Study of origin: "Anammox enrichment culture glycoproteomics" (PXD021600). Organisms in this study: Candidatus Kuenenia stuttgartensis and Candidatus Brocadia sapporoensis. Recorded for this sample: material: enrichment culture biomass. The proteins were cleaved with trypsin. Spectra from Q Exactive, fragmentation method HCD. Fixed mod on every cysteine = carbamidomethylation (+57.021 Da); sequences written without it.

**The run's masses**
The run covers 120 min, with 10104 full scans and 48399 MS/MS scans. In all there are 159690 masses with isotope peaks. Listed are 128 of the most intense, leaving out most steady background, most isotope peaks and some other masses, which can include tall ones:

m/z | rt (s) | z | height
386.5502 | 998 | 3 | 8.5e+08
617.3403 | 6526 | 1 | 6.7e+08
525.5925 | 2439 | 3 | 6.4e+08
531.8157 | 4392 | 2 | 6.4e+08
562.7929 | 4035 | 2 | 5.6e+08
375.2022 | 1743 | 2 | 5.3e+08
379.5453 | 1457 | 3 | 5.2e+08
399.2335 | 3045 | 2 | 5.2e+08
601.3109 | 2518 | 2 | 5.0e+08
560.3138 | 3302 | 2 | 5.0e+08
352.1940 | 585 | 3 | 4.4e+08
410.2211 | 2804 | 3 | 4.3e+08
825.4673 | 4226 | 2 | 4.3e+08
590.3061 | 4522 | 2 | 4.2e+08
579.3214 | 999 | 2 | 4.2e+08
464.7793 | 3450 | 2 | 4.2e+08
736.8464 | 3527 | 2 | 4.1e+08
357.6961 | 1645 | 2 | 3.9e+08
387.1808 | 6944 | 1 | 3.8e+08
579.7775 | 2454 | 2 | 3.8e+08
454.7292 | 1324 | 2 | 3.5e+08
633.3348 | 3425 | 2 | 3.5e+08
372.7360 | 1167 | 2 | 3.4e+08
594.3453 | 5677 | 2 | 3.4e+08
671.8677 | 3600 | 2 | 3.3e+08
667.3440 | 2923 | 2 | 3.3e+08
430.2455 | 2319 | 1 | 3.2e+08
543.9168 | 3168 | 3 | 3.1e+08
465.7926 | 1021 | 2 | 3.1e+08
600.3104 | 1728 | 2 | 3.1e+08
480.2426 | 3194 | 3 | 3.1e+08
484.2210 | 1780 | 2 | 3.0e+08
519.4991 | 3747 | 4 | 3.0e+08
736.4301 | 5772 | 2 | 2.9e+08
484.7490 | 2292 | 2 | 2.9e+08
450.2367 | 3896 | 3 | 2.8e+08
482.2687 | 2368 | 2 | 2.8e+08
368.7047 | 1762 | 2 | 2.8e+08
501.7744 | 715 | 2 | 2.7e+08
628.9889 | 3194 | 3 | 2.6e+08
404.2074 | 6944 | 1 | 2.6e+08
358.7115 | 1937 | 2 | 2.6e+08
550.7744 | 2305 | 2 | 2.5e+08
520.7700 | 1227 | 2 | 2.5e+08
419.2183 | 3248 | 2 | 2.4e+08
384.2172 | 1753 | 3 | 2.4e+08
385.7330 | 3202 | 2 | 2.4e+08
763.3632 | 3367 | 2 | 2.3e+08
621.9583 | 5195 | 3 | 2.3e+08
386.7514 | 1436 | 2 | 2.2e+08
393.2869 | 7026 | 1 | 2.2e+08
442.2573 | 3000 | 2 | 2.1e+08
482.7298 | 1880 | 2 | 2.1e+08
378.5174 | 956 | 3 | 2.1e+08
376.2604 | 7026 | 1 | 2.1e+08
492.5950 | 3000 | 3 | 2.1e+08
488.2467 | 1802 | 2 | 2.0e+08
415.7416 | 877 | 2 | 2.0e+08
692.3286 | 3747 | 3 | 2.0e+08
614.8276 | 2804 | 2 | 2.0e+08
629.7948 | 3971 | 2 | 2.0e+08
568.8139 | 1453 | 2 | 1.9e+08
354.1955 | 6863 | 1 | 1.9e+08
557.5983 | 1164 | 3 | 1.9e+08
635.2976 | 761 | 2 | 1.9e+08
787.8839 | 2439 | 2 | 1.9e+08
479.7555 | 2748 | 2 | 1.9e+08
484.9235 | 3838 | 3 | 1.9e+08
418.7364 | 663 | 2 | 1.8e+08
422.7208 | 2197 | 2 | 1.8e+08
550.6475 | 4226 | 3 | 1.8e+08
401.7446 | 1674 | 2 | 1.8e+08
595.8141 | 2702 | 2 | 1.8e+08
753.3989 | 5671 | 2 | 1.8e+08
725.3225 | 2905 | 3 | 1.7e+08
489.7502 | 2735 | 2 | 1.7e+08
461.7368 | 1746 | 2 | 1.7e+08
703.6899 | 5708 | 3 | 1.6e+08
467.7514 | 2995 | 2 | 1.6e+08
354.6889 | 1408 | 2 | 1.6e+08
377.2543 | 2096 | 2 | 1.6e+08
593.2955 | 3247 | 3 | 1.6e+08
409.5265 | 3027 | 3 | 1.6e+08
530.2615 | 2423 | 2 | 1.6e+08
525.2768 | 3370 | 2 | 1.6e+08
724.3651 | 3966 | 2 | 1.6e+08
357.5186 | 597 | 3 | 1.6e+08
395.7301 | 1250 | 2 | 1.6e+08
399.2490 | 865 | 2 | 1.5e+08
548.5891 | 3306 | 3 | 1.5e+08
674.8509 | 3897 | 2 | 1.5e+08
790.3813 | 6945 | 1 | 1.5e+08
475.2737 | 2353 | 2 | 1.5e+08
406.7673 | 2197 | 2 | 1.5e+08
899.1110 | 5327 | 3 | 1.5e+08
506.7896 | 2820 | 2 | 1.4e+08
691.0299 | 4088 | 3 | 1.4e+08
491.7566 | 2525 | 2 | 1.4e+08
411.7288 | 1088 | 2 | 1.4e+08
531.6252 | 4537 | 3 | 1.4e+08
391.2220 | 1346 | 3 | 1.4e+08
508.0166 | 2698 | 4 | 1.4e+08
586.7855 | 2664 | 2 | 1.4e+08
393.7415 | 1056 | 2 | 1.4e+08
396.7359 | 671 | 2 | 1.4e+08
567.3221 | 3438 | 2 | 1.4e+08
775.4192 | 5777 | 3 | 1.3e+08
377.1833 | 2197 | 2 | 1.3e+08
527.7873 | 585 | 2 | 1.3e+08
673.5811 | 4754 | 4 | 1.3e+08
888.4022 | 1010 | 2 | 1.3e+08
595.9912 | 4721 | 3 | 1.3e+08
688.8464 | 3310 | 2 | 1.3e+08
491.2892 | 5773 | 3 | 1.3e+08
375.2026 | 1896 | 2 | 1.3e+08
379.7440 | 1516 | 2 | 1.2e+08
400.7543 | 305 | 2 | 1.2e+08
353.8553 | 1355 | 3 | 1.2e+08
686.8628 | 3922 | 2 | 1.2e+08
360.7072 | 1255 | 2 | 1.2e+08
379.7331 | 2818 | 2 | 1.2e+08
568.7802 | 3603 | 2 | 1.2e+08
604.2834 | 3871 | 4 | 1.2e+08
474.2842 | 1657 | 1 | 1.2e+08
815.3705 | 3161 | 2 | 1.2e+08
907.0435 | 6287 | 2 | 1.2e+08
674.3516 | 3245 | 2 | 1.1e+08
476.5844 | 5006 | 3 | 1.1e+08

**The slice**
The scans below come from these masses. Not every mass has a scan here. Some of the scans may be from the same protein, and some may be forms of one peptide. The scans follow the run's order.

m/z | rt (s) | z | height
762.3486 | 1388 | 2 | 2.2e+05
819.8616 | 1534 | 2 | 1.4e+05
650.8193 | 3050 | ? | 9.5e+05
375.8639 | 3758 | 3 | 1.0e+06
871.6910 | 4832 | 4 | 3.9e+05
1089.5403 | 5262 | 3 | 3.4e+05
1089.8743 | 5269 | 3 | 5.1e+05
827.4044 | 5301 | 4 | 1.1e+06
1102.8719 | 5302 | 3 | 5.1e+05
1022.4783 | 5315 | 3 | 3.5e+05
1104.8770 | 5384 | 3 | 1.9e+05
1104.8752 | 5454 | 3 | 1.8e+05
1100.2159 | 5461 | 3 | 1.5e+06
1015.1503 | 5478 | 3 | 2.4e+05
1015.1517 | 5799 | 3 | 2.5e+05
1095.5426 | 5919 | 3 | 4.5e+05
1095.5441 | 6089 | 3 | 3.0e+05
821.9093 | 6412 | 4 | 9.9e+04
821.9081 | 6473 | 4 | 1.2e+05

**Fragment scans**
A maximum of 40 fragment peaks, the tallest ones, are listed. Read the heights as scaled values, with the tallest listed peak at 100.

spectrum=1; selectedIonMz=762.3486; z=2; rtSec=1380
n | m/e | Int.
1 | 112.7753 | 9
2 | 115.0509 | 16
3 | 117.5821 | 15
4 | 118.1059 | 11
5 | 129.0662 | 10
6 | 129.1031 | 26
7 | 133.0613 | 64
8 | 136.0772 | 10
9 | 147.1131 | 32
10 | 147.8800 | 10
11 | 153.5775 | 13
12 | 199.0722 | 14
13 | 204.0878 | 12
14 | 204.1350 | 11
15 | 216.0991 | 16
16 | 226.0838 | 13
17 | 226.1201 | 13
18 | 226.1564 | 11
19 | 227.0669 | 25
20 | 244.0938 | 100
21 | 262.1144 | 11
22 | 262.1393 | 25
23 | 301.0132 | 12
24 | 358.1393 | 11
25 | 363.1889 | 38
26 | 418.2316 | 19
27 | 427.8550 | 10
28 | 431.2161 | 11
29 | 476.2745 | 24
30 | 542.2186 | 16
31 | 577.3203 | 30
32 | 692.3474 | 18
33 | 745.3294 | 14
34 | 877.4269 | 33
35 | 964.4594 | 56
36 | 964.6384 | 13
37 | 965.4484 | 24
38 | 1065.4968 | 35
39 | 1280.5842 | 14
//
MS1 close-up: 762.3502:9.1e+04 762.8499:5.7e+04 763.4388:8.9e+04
Candidate sequences:
1) DQNTTSGQDTLTDK 0.99
Labelled peaks:
mz,ion
129.10,y1-H2O+
147.11,y1+
216.10,a2+
226.08,b2-H2O+
227.07,b2-NH3+
244.09,b2+
262.14,y2+
358.14,b3+
363.19,y3+
431.22,internal DTLT
476.27,y4+
542.22,b5-H2O+
577.32,y5+
692.35,y6+
877.43,y8+
964.46,y9+
1065.50,y10+
1280.58,y12+

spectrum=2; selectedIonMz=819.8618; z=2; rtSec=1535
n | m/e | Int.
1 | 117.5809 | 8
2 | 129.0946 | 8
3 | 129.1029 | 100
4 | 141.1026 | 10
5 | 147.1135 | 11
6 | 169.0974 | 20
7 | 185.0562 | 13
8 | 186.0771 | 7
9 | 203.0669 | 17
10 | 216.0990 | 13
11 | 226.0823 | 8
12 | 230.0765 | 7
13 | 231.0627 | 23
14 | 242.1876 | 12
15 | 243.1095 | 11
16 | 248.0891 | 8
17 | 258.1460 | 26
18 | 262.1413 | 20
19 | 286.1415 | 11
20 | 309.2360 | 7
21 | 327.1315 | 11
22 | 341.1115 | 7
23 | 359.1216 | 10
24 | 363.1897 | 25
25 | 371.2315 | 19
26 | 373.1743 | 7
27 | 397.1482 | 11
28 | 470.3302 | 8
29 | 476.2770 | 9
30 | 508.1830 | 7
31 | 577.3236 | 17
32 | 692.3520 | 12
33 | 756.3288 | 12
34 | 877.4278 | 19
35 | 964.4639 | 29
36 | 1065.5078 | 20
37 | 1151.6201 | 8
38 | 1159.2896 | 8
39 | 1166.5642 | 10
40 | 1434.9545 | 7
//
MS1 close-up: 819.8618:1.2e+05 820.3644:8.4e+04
Against scan 1, this peptide measures about 115.03 Da heavier. Recurring here: scan 1's y2+, y3+, y4+, y5+, y6+, y8+, y9+ and y10+. Moved by the same mass: scan 1's b2+ to 359.12 (b3+ here).
Candidate sequences:
1) DDQNTTSGQDTLTDK 0.99
Labelled peaks:
mz,ion
129.10,y1-H2O+
147.11,y1+
203.07,a2+
231.06,b2+
262.14,y2+
341.11,b3-H2O+
359.12,b3+
363.19,y3+
476.28,y4+
577.32,y5+
692.35,y6+
877.43,y8+
964.46,y9+
1065.51,y10+
1166.56,y11+

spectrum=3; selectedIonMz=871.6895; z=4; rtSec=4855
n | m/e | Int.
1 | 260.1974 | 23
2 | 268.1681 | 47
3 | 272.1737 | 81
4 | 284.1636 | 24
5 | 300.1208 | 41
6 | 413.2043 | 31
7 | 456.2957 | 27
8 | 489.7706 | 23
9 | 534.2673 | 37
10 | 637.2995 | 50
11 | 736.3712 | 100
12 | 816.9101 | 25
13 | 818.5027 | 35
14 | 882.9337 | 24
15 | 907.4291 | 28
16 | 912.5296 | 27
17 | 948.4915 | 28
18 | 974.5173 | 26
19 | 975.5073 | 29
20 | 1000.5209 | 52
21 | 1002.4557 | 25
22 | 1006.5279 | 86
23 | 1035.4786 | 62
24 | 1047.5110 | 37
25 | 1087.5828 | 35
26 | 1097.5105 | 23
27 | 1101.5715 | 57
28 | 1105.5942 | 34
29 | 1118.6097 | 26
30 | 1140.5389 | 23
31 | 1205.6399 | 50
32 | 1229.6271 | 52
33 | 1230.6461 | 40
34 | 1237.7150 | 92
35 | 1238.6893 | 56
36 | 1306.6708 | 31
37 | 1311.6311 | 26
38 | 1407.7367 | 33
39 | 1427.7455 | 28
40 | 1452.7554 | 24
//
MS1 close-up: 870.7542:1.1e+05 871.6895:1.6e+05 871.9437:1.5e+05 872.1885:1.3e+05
Candidate sequences:
1) AKAYLSGDTVVVSVVDDDQNTTSGQDTLTDKLK 0.90
Labelled peaks:
mz,ion
260.20,y2+
816.91,y15-NH3++
818.50,y7+
882.93,y16++
1006.53,b10+
1047.51,y19++
1087.58,b11-H2O+
1101.57,y10-NH3+
1105.59,b11+
1118.61,y10+
1140.54,y21++
1205.64,y11+
1306.67,y12+
1407.74,y13+

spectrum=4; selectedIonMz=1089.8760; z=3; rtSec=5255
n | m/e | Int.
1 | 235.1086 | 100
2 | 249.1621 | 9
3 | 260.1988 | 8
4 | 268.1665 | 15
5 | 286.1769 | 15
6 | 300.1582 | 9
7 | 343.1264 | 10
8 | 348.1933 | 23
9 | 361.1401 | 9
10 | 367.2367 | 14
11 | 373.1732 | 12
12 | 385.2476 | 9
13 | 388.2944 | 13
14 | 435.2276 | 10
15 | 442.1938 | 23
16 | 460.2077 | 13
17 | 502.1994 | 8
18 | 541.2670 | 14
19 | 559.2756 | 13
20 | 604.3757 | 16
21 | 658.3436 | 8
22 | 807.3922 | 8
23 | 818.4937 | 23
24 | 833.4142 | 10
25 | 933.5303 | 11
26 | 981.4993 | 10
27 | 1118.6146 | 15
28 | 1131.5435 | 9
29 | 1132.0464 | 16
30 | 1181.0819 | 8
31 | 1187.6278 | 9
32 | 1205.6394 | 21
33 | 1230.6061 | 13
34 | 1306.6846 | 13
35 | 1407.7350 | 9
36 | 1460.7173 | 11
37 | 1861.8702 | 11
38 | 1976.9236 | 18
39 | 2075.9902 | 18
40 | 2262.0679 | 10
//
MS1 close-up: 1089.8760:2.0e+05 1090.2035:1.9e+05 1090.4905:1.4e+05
Candidate sequences:
1) AYLSGDTVVVSVVDDDQN[Ammonia-loss]TTSGQDTLTDKLK 0.20
2) AYLSGDTVVVSVVDDDQ[Ammonia-loss]NTTSGQDTLTDKLK 0.15
The fragments leave the site open.
Labelled peaks for the first candidate:
mz,ion
235.11,b2+
260.20,y2+
268.17,internal VVS-H2O
286.18,internal VVS
348.19,b3+
361.14,internal SGDT
373.17,internal LSGD
385.25,internal VVVS
388.29,y3+
435.23,b4+
604.38,y5+
807.39,b8+
818.49,y7+
933.53,y8+
1118.61,y10+
1132.05,y21++
1187.63,y11-H2O+
1205.64,y11+
1306.68,y12+
1407.74,y13+
1460.72,y28++

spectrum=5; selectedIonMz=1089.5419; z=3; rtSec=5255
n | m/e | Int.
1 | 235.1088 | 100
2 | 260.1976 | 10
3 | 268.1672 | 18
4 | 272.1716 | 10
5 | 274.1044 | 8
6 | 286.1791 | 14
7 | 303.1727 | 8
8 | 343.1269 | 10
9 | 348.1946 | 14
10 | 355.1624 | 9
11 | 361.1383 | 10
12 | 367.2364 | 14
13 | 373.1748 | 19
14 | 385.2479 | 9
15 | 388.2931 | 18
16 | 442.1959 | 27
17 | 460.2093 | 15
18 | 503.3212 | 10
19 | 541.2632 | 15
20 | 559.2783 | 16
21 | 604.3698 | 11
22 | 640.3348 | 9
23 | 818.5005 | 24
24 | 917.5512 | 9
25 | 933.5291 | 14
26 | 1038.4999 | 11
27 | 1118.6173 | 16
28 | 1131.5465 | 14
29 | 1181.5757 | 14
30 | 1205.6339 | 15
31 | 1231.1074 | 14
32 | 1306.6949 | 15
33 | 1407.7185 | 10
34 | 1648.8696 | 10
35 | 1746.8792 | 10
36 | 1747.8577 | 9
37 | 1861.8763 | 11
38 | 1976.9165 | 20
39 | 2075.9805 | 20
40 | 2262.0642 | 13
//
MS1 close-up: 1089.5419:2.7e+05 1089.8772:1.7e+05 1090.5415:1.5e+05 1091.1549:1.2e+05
Compared with scan 3, this peptide measures about 217.13 Da lighter. Shared peaks include scan 3's y2+, y7+, y10+, y11+ and y12+.
Candidate sequences:
1) AYLSGDTVVVSVVDDD[Dehydrated]QNTTSGQDTLTDKLK 0.50
2) AYLSGDTVVVSVVDD[Dehydrated]DQNTTSGQDTLTDKLK 0.25
3) AYLSGDTVVVSVVD[Dehydrated]DDQNTTSGQDTLTDKLK 0.05
The fragments leave the site open.
Labelled peaks for the first candidate:
mz,ion
235.11,b2+
260.20,y2+
268.17,internal VVS-H2O
274.10,internal GDT
286.18,internal VVS
348.19,b3+
361.14,internal SGDT
373.17,internal LSGD
385.25,internal VVVS
388.29,y3+
503.32,y4+
604.37,y5+
818.50,y7+
933.53,y8+
1038.50,y19++
1118.62,y10+
1131.55,y21++
1205.63,y11+
1306.69,y12+
1861.88,y17+
1976.92,y18+
2075.98,y19+
2262.06,y21+

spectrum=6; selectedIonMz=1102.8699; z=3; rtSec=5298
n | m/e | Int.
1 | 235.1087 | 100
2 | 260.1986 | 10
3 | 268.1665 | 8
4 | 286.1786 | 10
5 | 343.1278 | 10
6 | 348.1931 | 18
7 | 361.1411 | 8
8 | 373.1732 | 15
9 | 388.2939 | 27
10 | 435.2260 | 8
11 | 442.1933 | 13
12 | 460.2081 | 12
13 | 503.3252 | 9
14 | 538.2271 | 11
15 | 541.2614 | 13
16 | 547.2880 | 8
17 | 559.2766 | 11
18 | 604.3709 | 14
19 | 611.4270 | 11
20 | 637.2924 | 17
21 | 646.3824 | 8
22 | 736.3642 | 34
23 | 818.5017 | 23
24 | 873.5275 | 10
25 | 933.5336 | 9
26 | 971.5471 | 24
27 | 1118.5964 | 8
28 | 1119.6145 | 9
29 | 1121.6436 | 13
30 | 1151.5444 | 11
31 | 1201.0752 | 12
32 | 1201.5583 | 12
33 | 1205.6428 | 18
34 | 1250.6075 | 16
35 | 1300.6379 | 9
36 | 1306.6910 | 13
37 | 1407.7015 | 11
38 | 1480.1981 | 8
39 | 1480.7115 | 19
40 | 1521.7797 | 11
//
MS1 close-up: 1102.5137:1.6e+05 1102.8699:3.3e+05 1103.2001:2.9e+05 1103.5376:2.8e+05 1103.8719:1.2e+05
Compared with scan 3, this peptide measures about 177.14 Da lighter. Recurring here: that scan's y2+, y7+, y10+, y11+ and y12+.
Candidate sequences:
1) AYLSGDTVVVSVVDDDQNTTSGQDTLTDKLK plus a sodium ion in place of a proton (+21.982 Da), site not determined 0.90
Labelled peaks:
mz,ion
235.11,b2+
260.20,y2+
268.17,internal VVS-H2O
286.18,internal VVS
348.19,b3+
373.17,internal LSGD
388.29,y3+
435.23,b4+
503.33,y4+
604.37,y5+
818.50,y7+
933.53,y8+
1118.60,y10+
1151.54,y21++
1201.08,y22++
1205.64,y11+
1250.61,y23++
1306.69,y12+
1480.20,y28++
1480.71,y28++ isotope
1521.78,y14+

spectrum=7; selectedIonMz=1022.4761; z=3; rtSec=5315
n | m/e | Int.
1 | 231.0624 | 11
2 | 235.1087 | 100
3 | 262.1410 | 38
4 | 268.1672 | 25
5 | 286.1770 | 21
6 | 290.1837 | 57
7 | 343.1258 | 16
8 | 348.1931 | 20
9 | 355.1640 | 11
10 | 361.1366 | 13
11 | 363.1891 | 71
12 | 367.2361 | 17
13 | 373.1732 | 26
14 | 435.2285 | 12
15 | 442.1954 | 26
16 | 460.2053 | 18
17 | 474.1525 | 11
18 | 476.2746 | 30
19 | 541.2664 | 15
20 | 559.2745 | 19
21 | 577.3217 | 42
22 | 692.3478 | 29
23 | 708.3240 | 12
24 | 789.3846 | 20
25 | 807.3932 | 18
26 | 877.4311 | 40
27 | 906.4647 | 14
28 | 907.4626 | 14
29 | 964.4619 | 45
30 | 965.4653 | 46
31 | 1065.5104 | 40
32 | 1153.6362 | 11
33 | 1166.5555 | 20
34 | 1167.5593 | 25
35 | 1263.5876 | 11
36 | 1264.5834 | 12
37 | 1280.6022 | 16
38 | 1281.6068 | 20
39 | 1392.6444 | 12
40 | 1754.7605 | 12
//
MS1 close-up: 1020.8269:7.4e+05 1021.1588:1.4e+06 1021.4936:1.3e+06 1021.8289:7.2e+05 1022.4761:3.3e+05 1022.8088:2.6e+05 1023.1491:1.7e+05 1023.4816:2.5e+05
Against scan 6, this peptide measures about 241.18 Da lighter. Shared peaks include scan 6's b2+, b3+ and b4+. Moved by the same mass: scan 6's y4+ to 262.14 (y2+ here), y5+ to 363.19 (y3+ here), y7+ to 577.32 (y5+ here), y8+ to 692.35 (y6+ here), y10+ to 877.43 (y8+ here).
Candidate sequences:
1) AYLSGDTVVVSVVDDDQNTTSGQDTLTDK plus a sodium ion in place of a proton (+21.982 Da), site not determined 0.90
Labelled peaks:
mz,ion
231.06,internal DD
235.11,b2+
262.14,y2+
268.17,internal VVS-H2O
286.18,internal VVS
348.19,b3+
361.14,internal SGDT
363.19,y3+
373.17,internal LSGD
435.23,b4+
476.27,y4+
577.32,y5+
692.35,y6+
708.32,b7+
789.38,b8-H2O+
807.39,b8+
877.43,y8+
906.46,b9+
907.46,b9+ isotope
964.46,y9+
965.47,y9+ isotope
1065.51,y10+
1166.56,y11+
1167.56,y11+ isotope
1280.60,y12+
1281.61,y12+ isotope

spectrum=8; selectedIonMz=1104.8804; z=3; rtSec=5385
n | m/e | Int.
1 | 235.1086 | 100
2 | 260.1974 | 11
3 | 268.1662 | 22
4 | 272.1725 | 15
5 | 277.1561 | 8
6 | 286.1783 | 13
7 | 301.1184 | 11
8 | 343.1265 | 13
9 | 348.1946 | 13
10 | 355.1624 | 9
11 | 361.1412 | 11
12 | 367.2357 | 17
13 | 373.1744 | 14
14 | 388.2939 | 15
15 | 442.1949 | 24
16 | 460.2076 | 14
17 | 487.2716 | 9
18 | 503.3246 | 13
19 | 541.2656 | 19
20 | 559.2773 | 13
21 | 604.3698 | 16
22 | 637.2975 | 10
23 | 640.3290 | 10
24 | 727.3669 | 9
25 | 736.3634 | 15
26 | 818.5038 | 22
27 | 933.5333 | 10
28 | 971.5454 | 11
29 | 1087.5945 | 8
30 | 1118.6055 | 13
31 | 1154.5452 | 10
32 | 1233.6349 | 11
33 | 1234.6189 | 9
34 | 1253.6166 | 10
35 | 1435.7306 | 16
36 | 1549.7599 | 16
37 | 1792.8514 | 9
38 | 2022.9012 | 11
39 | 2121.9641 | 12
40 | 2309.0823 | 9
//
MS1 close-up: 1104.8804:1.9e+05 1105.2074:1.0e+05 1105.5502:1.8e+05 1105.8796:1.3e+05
Relative to scan 6, the neutral mass is about 6.03 Da heavier. Recurring here: that scan's b3+, y2+, y3+, y4+, y5+, y7+, y8+ and y10+. Moved by the same mass, divided by the ion's charge: that scan's y21++ to 1154.55, y23++ to 1253.62.
Candidate sequences:
1) AYLSGDTVVVSVVDDDQNTTS[Formyl]GQDTLTDKLK 0.85
Labelled peaks:
mz,ion
235.11,b2+
260.20,y2+
268.17,internal VVS-H2O
277.16,internal YL
286.18,internal VVS
348.19,b3+
373.17,internal LSGD
388.29,y3+
503.32,y4+
604.37,y5+
818.50,y7+
933.53,y8+
1118.61,y10+
1154.55,y21++
1233.63,y11+
1253.62,y23++
1435.73,y13+
1549.76,y14+
1792.85,y16+
2022.90,y18+
2121.96,y19+

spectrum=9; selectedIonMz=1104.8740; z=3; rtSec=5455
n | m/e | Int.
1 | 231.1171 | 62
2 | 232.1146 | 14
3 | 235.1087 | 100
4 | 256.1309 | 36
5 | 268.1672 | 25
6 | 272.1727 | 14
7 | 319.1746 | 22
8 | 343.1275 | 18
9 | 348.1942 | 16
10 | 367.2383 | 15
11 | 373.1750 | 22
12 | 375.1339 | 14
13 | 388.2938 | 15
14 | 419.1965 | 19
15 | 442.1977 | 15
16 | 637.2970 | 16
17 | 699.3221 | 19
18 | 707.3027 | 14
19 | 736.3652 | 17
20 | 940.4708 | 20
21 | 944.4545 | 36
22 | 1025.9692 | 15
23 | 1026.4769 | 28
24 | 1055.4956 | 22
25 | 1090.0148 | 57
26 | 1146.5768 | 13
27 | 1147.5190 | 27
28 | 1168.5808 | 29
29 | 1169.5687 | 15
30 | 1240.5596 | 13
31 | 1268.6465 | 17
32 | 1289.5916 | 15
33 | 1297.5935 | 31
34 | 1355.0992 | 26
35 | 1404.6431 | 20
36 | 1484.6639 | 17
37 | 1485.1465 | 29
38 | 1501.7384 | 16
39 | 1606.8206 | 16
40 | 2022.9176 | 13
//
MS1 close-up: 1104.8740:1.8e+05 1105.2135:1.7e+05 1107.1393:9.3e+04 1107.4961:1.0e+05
Candidate sequences:
1) AYLSGDTVVVSVVDDDQNTTS[Formyl]GQDTLTDKLK 0.10
2) AYLSGDTVVVSVVDDDQNTTSGQDT[Formyl]LTDKLK 0.05
3) AYLSGDTVVVSVVDDDQNTTSGQDTLT[Formyl]DKLK 0.05
4) AYLSGDTVVVSVVDDDQNT[Formyl]TSGQDTLTDKLK 0.05
The fragments leave the site open.
Labelled peaks for the first candidate:
mz,ion
235.11,b2+
348.19,b3+
388.29,y3+
2022.92,y18+

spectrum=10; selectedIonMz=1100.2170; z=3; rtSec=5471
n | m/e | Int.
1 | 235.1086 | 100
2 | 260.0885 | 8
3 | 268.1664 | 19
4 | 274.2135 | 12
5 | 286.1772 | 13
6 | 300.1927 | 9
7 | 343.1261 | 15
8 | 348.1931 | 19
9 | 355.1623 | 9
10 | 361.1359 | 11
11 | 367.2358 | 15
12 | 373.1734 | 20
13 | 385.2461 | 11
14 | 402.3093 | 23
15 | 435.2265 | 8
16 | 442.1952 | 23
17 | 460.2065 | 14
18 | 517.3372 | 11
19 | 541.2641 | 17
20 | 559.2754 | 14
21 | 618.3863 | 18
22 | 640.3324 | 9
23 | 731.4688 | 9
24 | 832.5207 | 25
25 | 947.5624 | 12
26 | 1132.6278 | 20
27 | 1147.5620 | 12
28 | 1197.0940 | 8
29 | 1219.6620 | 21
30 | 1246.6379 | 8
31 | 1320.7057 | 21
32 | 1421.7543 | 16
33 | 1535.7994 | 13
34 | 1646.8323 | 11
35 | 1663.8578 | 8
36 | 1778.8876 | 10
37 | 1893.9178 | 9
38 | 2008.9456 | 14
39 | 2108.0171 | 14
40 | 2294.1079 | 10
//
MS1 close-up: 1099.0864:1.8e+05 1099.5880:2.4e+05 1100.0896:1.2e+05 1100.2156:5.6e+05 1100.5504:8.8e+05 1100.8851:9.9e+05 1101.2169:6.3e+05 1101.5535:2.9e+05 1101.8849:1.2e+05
Relative to scan 6, the neutral mass is about 7.96 Da lighter. Recurring here: scan 6's b2+, b3+ and b4+. Moved by the same mass, divided by the ion's charge: that scan's y21++ to 1147.56, y22++ to 1197.09, y23++ to 1246.64.
Candidate sequences:
1) AYLSGDTVVVSVVDDDQNTTSGQDTLTDKLK[Methyl] 0.55
2) AYLSGDTVVVSVVDDDQNTTSGQDTLTDK[Methyl]LK 0.20
The fragments leave the site open.
Labelled peaks for the first candidate:
mz,ion
235.11,b2+
260.09,internal SGD
268.17,internal VVS-H2O
274.21,y2+
286.18,internal VVS
300.19,internal TVV
348.19,b3+
361.14,internal SGDT
373.17,internal LSGD
385.25,internal VVVS
402.31,y3+
435.23,b4+
517.34,y4+
618.39,y5+
731.47,y6+
832.52,y7+
1132.63,y10+
1147.56,y21++
1197.09,y22++
1219.66,y11+
1246.64,y23++
1320.71,y12+
1421.75,y13+
1535.80,y14+
1646.83,y15-NH3+
1663.86,y15+
1778.89,y16+
1893.92,y17+
2008.95,y18+
2108.02,y19+
2294.11,y21+

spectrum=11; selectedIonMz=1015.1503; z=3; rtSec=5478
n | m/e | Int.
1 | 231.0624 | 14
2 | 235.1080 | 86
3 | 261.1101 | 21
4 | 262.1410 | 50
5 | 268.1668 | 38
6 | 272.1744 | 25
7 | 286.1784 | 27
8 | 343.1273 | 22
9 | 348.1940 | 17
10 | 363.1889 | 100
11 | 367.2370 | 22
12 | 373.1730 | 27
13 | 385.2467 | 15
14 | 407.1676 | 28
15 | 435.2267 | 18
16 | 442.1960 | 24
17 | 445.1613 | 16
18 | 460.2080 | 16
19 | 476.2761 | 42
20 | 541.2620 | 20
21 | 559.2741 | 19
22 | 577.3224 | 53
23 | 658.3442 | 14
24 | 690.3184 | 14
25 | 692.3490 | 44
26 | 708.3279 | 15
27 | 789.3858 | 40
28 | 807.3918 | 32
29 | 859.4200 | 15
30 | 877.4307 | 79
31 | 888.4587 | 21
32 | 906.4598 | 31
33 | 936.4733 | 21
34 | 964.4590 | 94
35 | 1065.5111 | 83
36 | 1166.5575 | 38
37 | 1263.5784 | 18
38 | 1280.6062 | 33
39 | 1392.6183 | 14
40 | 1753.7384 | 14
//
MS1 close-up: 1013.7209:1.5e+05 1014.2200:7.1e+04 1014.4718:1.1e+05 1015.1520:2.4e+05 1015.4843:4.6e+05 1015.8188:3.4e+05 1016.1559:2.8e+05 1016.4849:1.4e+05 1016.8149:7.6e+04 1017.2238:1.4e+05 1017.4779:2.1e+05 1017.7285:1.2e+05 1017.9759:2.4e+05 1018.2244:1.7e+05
Relative to scan 7, the neutral mass is about 21.98 Da lighter. The peaks in common include that scan's y4+, y5+, y6+, y8+, y9+, y10+, y11+ and y12+.
Candidate sequences:
1) AYLSGDTVVVSVVDDDQNTTSGQDTLTDK 0.99
Labelled peaks:
mz,ion
231.06,internal DD
235.11,b2+
262.14,y2+
268.17,internal VVS-H2O
286.18,internal VVS
348.19,b3+
363.19,y3+
373.17,internal LSGD
385.25,internal VVVS
435.23,b4+
445.16,internal VDDD
476.28,y4+
577.32,y5+
690.32,b7-H2O+
692.35,y6+
708.33,b7+
789.39,b8-H2O+
807.39,b8+
859.42,y8-H2O+
877.43,y8+
888.46,b9-H2O+
906.46,b9+
964.46,y9+
1065.51,y10+
1166.56,y11+
1263.58,y12-NH3+
1280.61,y12+
1753.74,y16+

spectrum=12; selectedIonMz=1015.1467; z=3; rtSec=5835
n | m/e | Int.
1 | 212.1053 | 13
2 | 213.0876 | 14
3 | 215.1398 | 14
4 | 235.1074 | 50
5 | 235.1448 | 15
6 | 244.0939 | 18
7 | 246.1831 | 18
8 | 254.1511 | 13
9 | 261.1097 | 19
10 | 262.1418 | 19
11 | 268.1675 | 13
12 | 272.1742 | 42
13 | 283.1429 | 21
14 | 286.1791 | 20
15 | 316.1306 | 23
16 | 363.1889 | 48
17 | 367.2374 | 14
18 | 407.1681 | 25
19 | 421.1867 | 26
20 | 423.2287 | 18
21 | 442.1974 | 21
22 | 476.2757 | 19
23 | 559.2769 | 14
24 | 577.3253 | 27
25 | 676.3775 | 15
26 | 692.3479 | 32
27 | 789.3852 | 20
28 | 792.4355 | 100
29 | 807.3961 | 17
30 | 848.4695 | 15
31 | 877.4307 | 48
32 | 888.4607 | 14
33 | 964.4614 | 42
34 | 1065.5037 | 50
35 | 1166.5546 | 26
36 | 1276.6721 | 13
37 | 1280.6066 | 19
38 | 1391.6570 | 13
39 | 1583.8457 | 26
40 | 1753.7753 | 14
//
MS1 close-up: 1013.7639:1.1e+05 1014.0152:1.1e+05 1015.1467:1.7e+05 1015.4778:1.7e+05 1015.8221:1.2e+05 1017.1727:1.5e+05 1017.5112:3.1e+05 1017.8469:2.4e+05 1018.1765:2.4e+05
Same precursor as scan 11, but 6 min later. Recurring here: scan 11's y4+, y5+, y6+, y8+, y9+, y10+, y11+ and y12+.
Candidate sequences:
1) AYLSGDTVVVSVVDDDQNTTSGQDTLTDK 0.90
Labelled peaks:
mz,ion
215.14,internal TL
235.11,b2+
244.09,internal DQ
262.14,y2+
268.17,internal VVS-H2O
286.18,internal VVS
363.19,y3+
476.28,y4+
577.33,y5+
692.35,y6+
789.39,b8-H2O+
807.40,b8+
877.43,y8+
888.46,b9-H2O+
964.46,y9+
1065.50,y10+
1166.55,y11+
1280.61,y12+

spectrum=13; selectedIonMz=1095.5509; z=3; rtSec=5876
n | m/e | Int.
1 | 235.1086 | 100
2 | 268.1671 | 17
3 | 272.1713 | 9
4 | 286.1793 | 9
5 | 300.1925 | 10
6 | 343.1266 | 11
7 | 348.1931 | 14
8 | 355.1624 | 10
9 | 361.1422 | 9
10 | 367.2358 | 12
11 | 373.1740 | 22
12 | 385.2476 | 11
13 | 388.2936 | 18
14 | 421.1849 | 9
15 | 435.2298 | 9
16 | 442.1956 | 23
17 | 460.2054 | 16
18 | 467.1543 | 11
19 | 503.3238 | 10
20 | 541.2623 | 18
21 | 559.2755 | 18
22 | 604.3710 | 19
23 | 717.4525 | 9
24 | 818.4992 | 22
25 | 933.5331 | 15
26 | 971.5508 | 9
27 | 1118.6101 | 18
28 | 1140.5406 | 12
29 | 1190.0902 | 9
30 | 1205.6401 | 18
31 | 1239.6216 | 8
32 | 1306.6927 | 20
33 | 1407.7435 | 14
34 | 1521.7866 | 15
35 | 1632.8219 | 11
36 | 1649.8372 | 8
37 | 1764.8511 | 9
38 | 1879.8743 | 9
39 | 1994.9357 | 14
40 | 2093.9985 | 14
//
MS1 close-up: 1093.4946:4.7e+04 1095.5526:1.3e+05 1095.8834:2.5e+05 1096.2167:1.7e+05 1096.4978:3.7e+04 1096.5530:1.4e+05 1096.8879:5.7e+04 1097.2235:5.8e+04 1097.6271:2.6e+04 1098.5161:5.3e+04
Against scan 6, the neutral mass is about 21.96 Da lighter. The peaks in common include scan 6's y4+, y5+, y7+, y8+, y10+, y11+, y12+ and y14+. Shifted by that mass, divided by the ion's charge: that scan's y21++ to 1140.54, y22++ to 1190.09, y23++ to 1239.62.
Candidate sequences:
1) AYLSGDTVVVSVVDDDQNTTSGQDTLTDKLK 0.90
Labelled peaks:
mz,ion
235.11,b2+
268.17,internal VVS-H2O
286.18,internal VVS
300.19,internal TVV
348.19,b3+
373.17,internal LSGD
385.25,internal VVVS
388.29,y3+
435.23,b4+
503.32,y4+
604.37,y5+
717.45,y6+
818.50,y7+
933.53,y8+
1118.61,y10+
1140.54,y21++
1190.09,y22++
1205.64,y11+
1239.62,y23++
1306.69,y12+
1407.74,y13+
1521.79,y14+
1632.82,y15-NH3+
1649.84,y15+
1764.85,y16+
1879.87,y17+
1994.94,y18+
2094.00,y19+

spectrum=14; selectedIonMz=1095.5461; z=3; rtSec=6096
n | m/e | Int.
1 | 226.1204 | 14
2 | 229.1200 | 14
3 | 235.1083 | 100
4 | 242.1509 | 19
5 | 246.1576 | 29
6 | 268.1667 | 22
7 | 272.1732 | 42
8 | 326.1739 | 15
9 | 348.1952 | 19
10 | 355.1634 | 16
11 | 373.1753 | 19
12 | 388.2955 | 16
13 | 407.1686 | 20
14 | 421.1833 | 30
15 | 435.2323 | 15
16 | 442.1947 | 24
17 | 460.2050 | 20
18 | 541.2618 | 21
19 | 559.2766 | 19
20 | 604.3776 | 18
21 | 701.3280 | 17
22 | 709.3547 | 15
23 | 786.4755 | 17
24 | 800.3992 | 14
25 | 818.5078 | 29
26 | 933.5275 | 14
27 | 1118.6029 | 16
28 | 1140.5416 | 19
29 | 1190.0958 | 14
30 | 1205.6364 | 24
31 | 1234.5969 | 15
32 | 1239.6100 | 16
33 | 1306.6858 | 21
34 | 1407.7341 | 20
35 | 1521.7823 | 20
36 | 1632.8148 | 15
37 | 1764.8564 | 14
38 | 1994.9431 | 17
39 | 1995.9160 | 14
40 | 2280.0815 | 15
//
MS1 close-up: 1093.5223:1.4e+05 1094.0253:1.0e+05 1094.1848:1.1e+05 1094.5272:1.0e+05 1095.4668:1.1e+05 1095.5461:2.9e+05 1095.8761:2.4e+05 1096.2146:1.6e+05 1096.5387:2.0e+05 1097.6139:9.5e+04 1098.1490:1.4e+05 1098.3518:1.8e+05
The same precursor as scan 13, but 4 min later. Shared peaks include scan 13's y12+, y13+, y14+, y16+, y18+, y21++, y22++ and y23++.
Candidate sequences:
1) AYLSGDTVVVSVVDDDQNTTSGQDTLTDKLK 0.99
Labelled peaks:
mz,ion
235.11,b2+
348.20,b3+
373.18,internal LSGD
388.30,y3+
435.23,b4+
604.38,y5+
818.51,y7+
933.53,y8+
1118.60,y10+
1140.54,y21++
1190.10,y22++
1205.64,y11+
1239.61,y23++
1306.69,y12+
1407.73,y13+
1521.78,y14+
1632.81,y15-NH3+
1764.86,y16+
1994.94,y18+
2280.08,y21+

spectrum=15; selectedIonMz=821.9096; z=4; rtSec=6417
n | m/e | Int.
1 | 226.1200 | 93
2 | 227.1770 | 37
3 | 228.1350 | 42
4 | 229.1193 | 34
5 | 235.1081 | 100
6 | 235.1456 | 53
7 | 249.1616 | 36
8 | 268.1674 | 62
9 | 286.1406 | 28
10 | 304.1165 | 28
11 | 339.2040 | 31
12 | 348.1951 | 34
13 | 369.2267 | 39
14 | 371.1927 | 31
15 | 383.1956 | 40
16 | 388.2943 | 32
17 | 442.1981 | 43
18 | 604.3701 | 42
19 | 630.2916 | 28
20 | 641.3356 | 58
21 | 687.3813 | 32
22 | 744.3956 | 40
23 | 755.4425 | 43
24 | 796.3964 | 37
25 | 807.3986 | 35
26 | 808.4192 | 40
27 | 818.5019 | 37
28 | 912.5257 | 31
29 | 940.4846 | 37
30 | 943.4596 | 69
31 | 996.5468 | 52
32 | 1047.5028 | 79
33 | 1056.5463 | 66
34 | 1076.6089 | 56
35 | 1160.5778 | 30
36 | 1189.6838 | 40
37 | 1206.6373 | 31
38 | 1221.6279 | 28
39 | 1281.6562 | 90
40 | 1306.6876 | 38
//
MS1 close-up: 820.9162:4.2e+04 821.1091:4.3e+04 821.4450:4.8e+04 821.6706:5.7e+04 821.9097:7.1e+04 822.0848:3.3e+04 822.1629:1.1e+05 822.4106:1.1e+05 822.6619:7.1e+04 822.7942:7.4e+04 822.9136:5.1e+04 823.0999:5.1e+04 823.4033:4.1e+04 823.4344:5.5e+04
Same neutral mass as scan 14, at another charge, but 5 min later. Shared peaks include scan 14's b2+, b3+, y3+, y5+, y7+ and y12+.
Candidate sequences:
1) AYLSGDTVVVSVVDDDQNTTSGQDTLTDKLK 0.90
Labelled peaks:
mz,ion
235.11,b2+
348.20,b3+
388.29,y3+
604.37,y5+
807.40,b8+
818.50,y7+
1047.50,y19++
1306.69,y12+

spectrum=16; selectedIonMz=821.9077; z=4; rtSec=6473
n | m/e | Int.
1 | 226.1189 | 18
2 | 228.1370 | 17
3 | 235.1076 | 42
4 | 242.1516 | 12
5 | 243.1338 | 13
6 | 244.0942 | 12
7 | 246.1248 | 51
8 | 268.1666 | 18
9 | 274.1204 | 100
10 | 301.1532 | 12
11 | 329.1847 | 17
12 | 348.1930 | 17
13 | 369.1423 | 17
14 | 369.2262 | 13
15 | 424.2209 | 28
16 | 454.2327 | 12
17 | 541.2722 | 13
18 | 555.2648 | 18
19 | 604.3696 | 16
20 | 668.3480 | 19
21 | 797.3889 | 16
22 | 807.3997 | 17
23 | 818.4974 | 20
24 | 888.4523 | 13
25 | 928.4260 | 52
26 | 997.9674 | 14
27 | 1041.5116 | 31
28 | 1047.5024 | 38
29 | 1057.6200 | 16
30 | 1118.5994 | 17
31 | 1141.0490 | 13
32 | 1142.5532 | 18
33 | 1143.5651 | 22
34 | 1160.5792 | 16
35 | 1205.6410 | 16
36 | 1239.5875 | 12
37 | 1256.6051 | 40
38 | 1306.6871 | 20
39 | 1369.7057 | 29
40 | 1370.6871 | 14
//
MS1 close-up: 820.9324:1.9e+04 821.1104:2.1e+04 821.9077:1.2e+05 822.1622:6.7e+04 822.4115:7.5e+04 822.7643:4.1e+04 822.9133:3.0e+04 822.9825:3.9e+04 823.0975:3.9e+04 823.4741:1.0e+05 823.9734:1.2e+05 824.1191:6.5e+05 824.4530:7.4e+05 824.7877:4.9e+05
Same precursor as scan 15. The peaks in common include that scan's b2+, b3+, b8+, y5+, y7+, y12+ and y19++.
Candidate sequences:
1) AYLSGDTVVVSVVDDDQNTTSGQDTLTDKLK 0.90
Labelled peaks:
mz,ion
235.11,b2+
348.19,b3+
604.37,y5+
807.40,b8+
818.50,y7+
888.45,b9-H2O+
997.97,y18++
1047.50,y19++
1118.60,y10+
1205.64,y11+
1306.69,y12+

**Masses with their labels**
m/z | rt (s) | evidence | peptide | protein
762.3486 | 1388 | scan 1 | DQNTTSGQDTLTDK | S-layer protein (A0A2C9CDZ7)
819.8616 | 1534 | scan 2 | DDQNTTSGQDTLTDK | S-layer protein (A0A2C9CDZ7)
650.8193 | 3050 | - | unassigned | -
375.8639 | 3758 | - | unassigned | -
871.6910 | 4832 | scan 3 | AKAYLSGDTVVVSVVDDDQNTTSGQDTLTDKLK | S-layer protein (A0A2C9CDZ7)
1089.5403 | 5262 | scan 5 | AYLSGDTVVVSVVDDD[Dehydrated]QNTTSGQDTLTDKLK (site uncertain) | S-layer protein (A0A2C9CDZ7)
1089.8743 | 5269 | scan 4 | AYLSGDTVVVSVVDDDQN[Ammonia-loss]TTSGQDTLTDKLK (only a guess) | S-layer protein (A0A2C9CDZ7), if the peptide is right
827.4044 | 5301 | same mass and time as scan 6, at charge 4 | AYLSGDTVVVSVVDDDQNTTSGQDTLTDKLK + a sodium ion in place of a proton (+21.982 Da) (site open) | S-layer protein (A0A2C9CDZ7)
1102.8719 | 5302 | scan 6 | AYLSGDTVVVSVVDDDQNTTSGQDTLTDKLK and a sodium ion in place of a proton (+21.982 Da), position not fixed by the fragments | S-layer protein (A0A2C9CDZ7)
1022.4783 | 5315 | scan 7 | AYLSGDTVVVSVVDDDQNTTSGQDTLTDK, carrying a sodium ion in place of a proton (+21.982 Da) at an undetermined site | S-layer protein (A0A2C9CDZ7)
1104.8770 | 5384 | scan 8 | AYLSGDTVVVSVVDDDQNTTS[Formyl]GQDTLTDKLK | S-layer protein (A0A2C9CDZ7)
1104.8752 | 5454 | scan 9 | AYLSGDTVVVSVVDDDQNTTS[Formyl]GQDTLTDKLK (only a guess) | S-layer protein (A0A2C9CDZ7), if the peptide is right
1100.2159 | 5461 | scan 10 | AYLSGDTVVVSVVDDDQNTTSGQDTLTDKLK[Methyl] (uncertain) | S-layer protein (A0A2C9CDZ7), if the peptide is right
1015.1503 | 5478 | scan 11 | AYLSGDTVVVSVVDDDQNTTSGQDTLTDK | S-layer protein (A0A2C9CDZ7)
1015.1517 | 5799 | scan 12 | AYLSGDTVVVSVVDDDQNTTSGQDTLTDK | S-layer protein (A0A2C9CDZ7)
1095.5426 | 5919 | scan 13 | AYLSGDTVVVSVVDDDQNTTSGQDTLTDKLK | S-layer protein (A0A2C9CDZ7)
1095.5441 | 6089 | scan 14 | AYLSGDTVVVSVVDDDQNTTSGQDTLTDKLK | S-layer protein (A0A2C9CDZ7)
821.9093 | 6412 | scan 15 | AYLSGDTVVVSVVDDDQNTTSGQDTLTDKLK | S-layer protein (A0A2C9CDZ7)
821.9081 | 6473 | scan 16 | AYLSGDTVVVSVVDDDQNTTSGQDTLTDKLK | S-layer protein (A0A2C9CDZ7)

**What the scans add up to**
- Scans 1, 2, 3, 5, 6, 7, 8, 11, 12, 13, 14, 15 and 16: 5 peptides of S-layer protein (KSMBR1_1301, A0A2C9CDZ7, Kuenenia stuttgartiensis). These scans cover residues 1050-1082 of its 1591 residues. Scans 4, 9 and 10 may belong here too.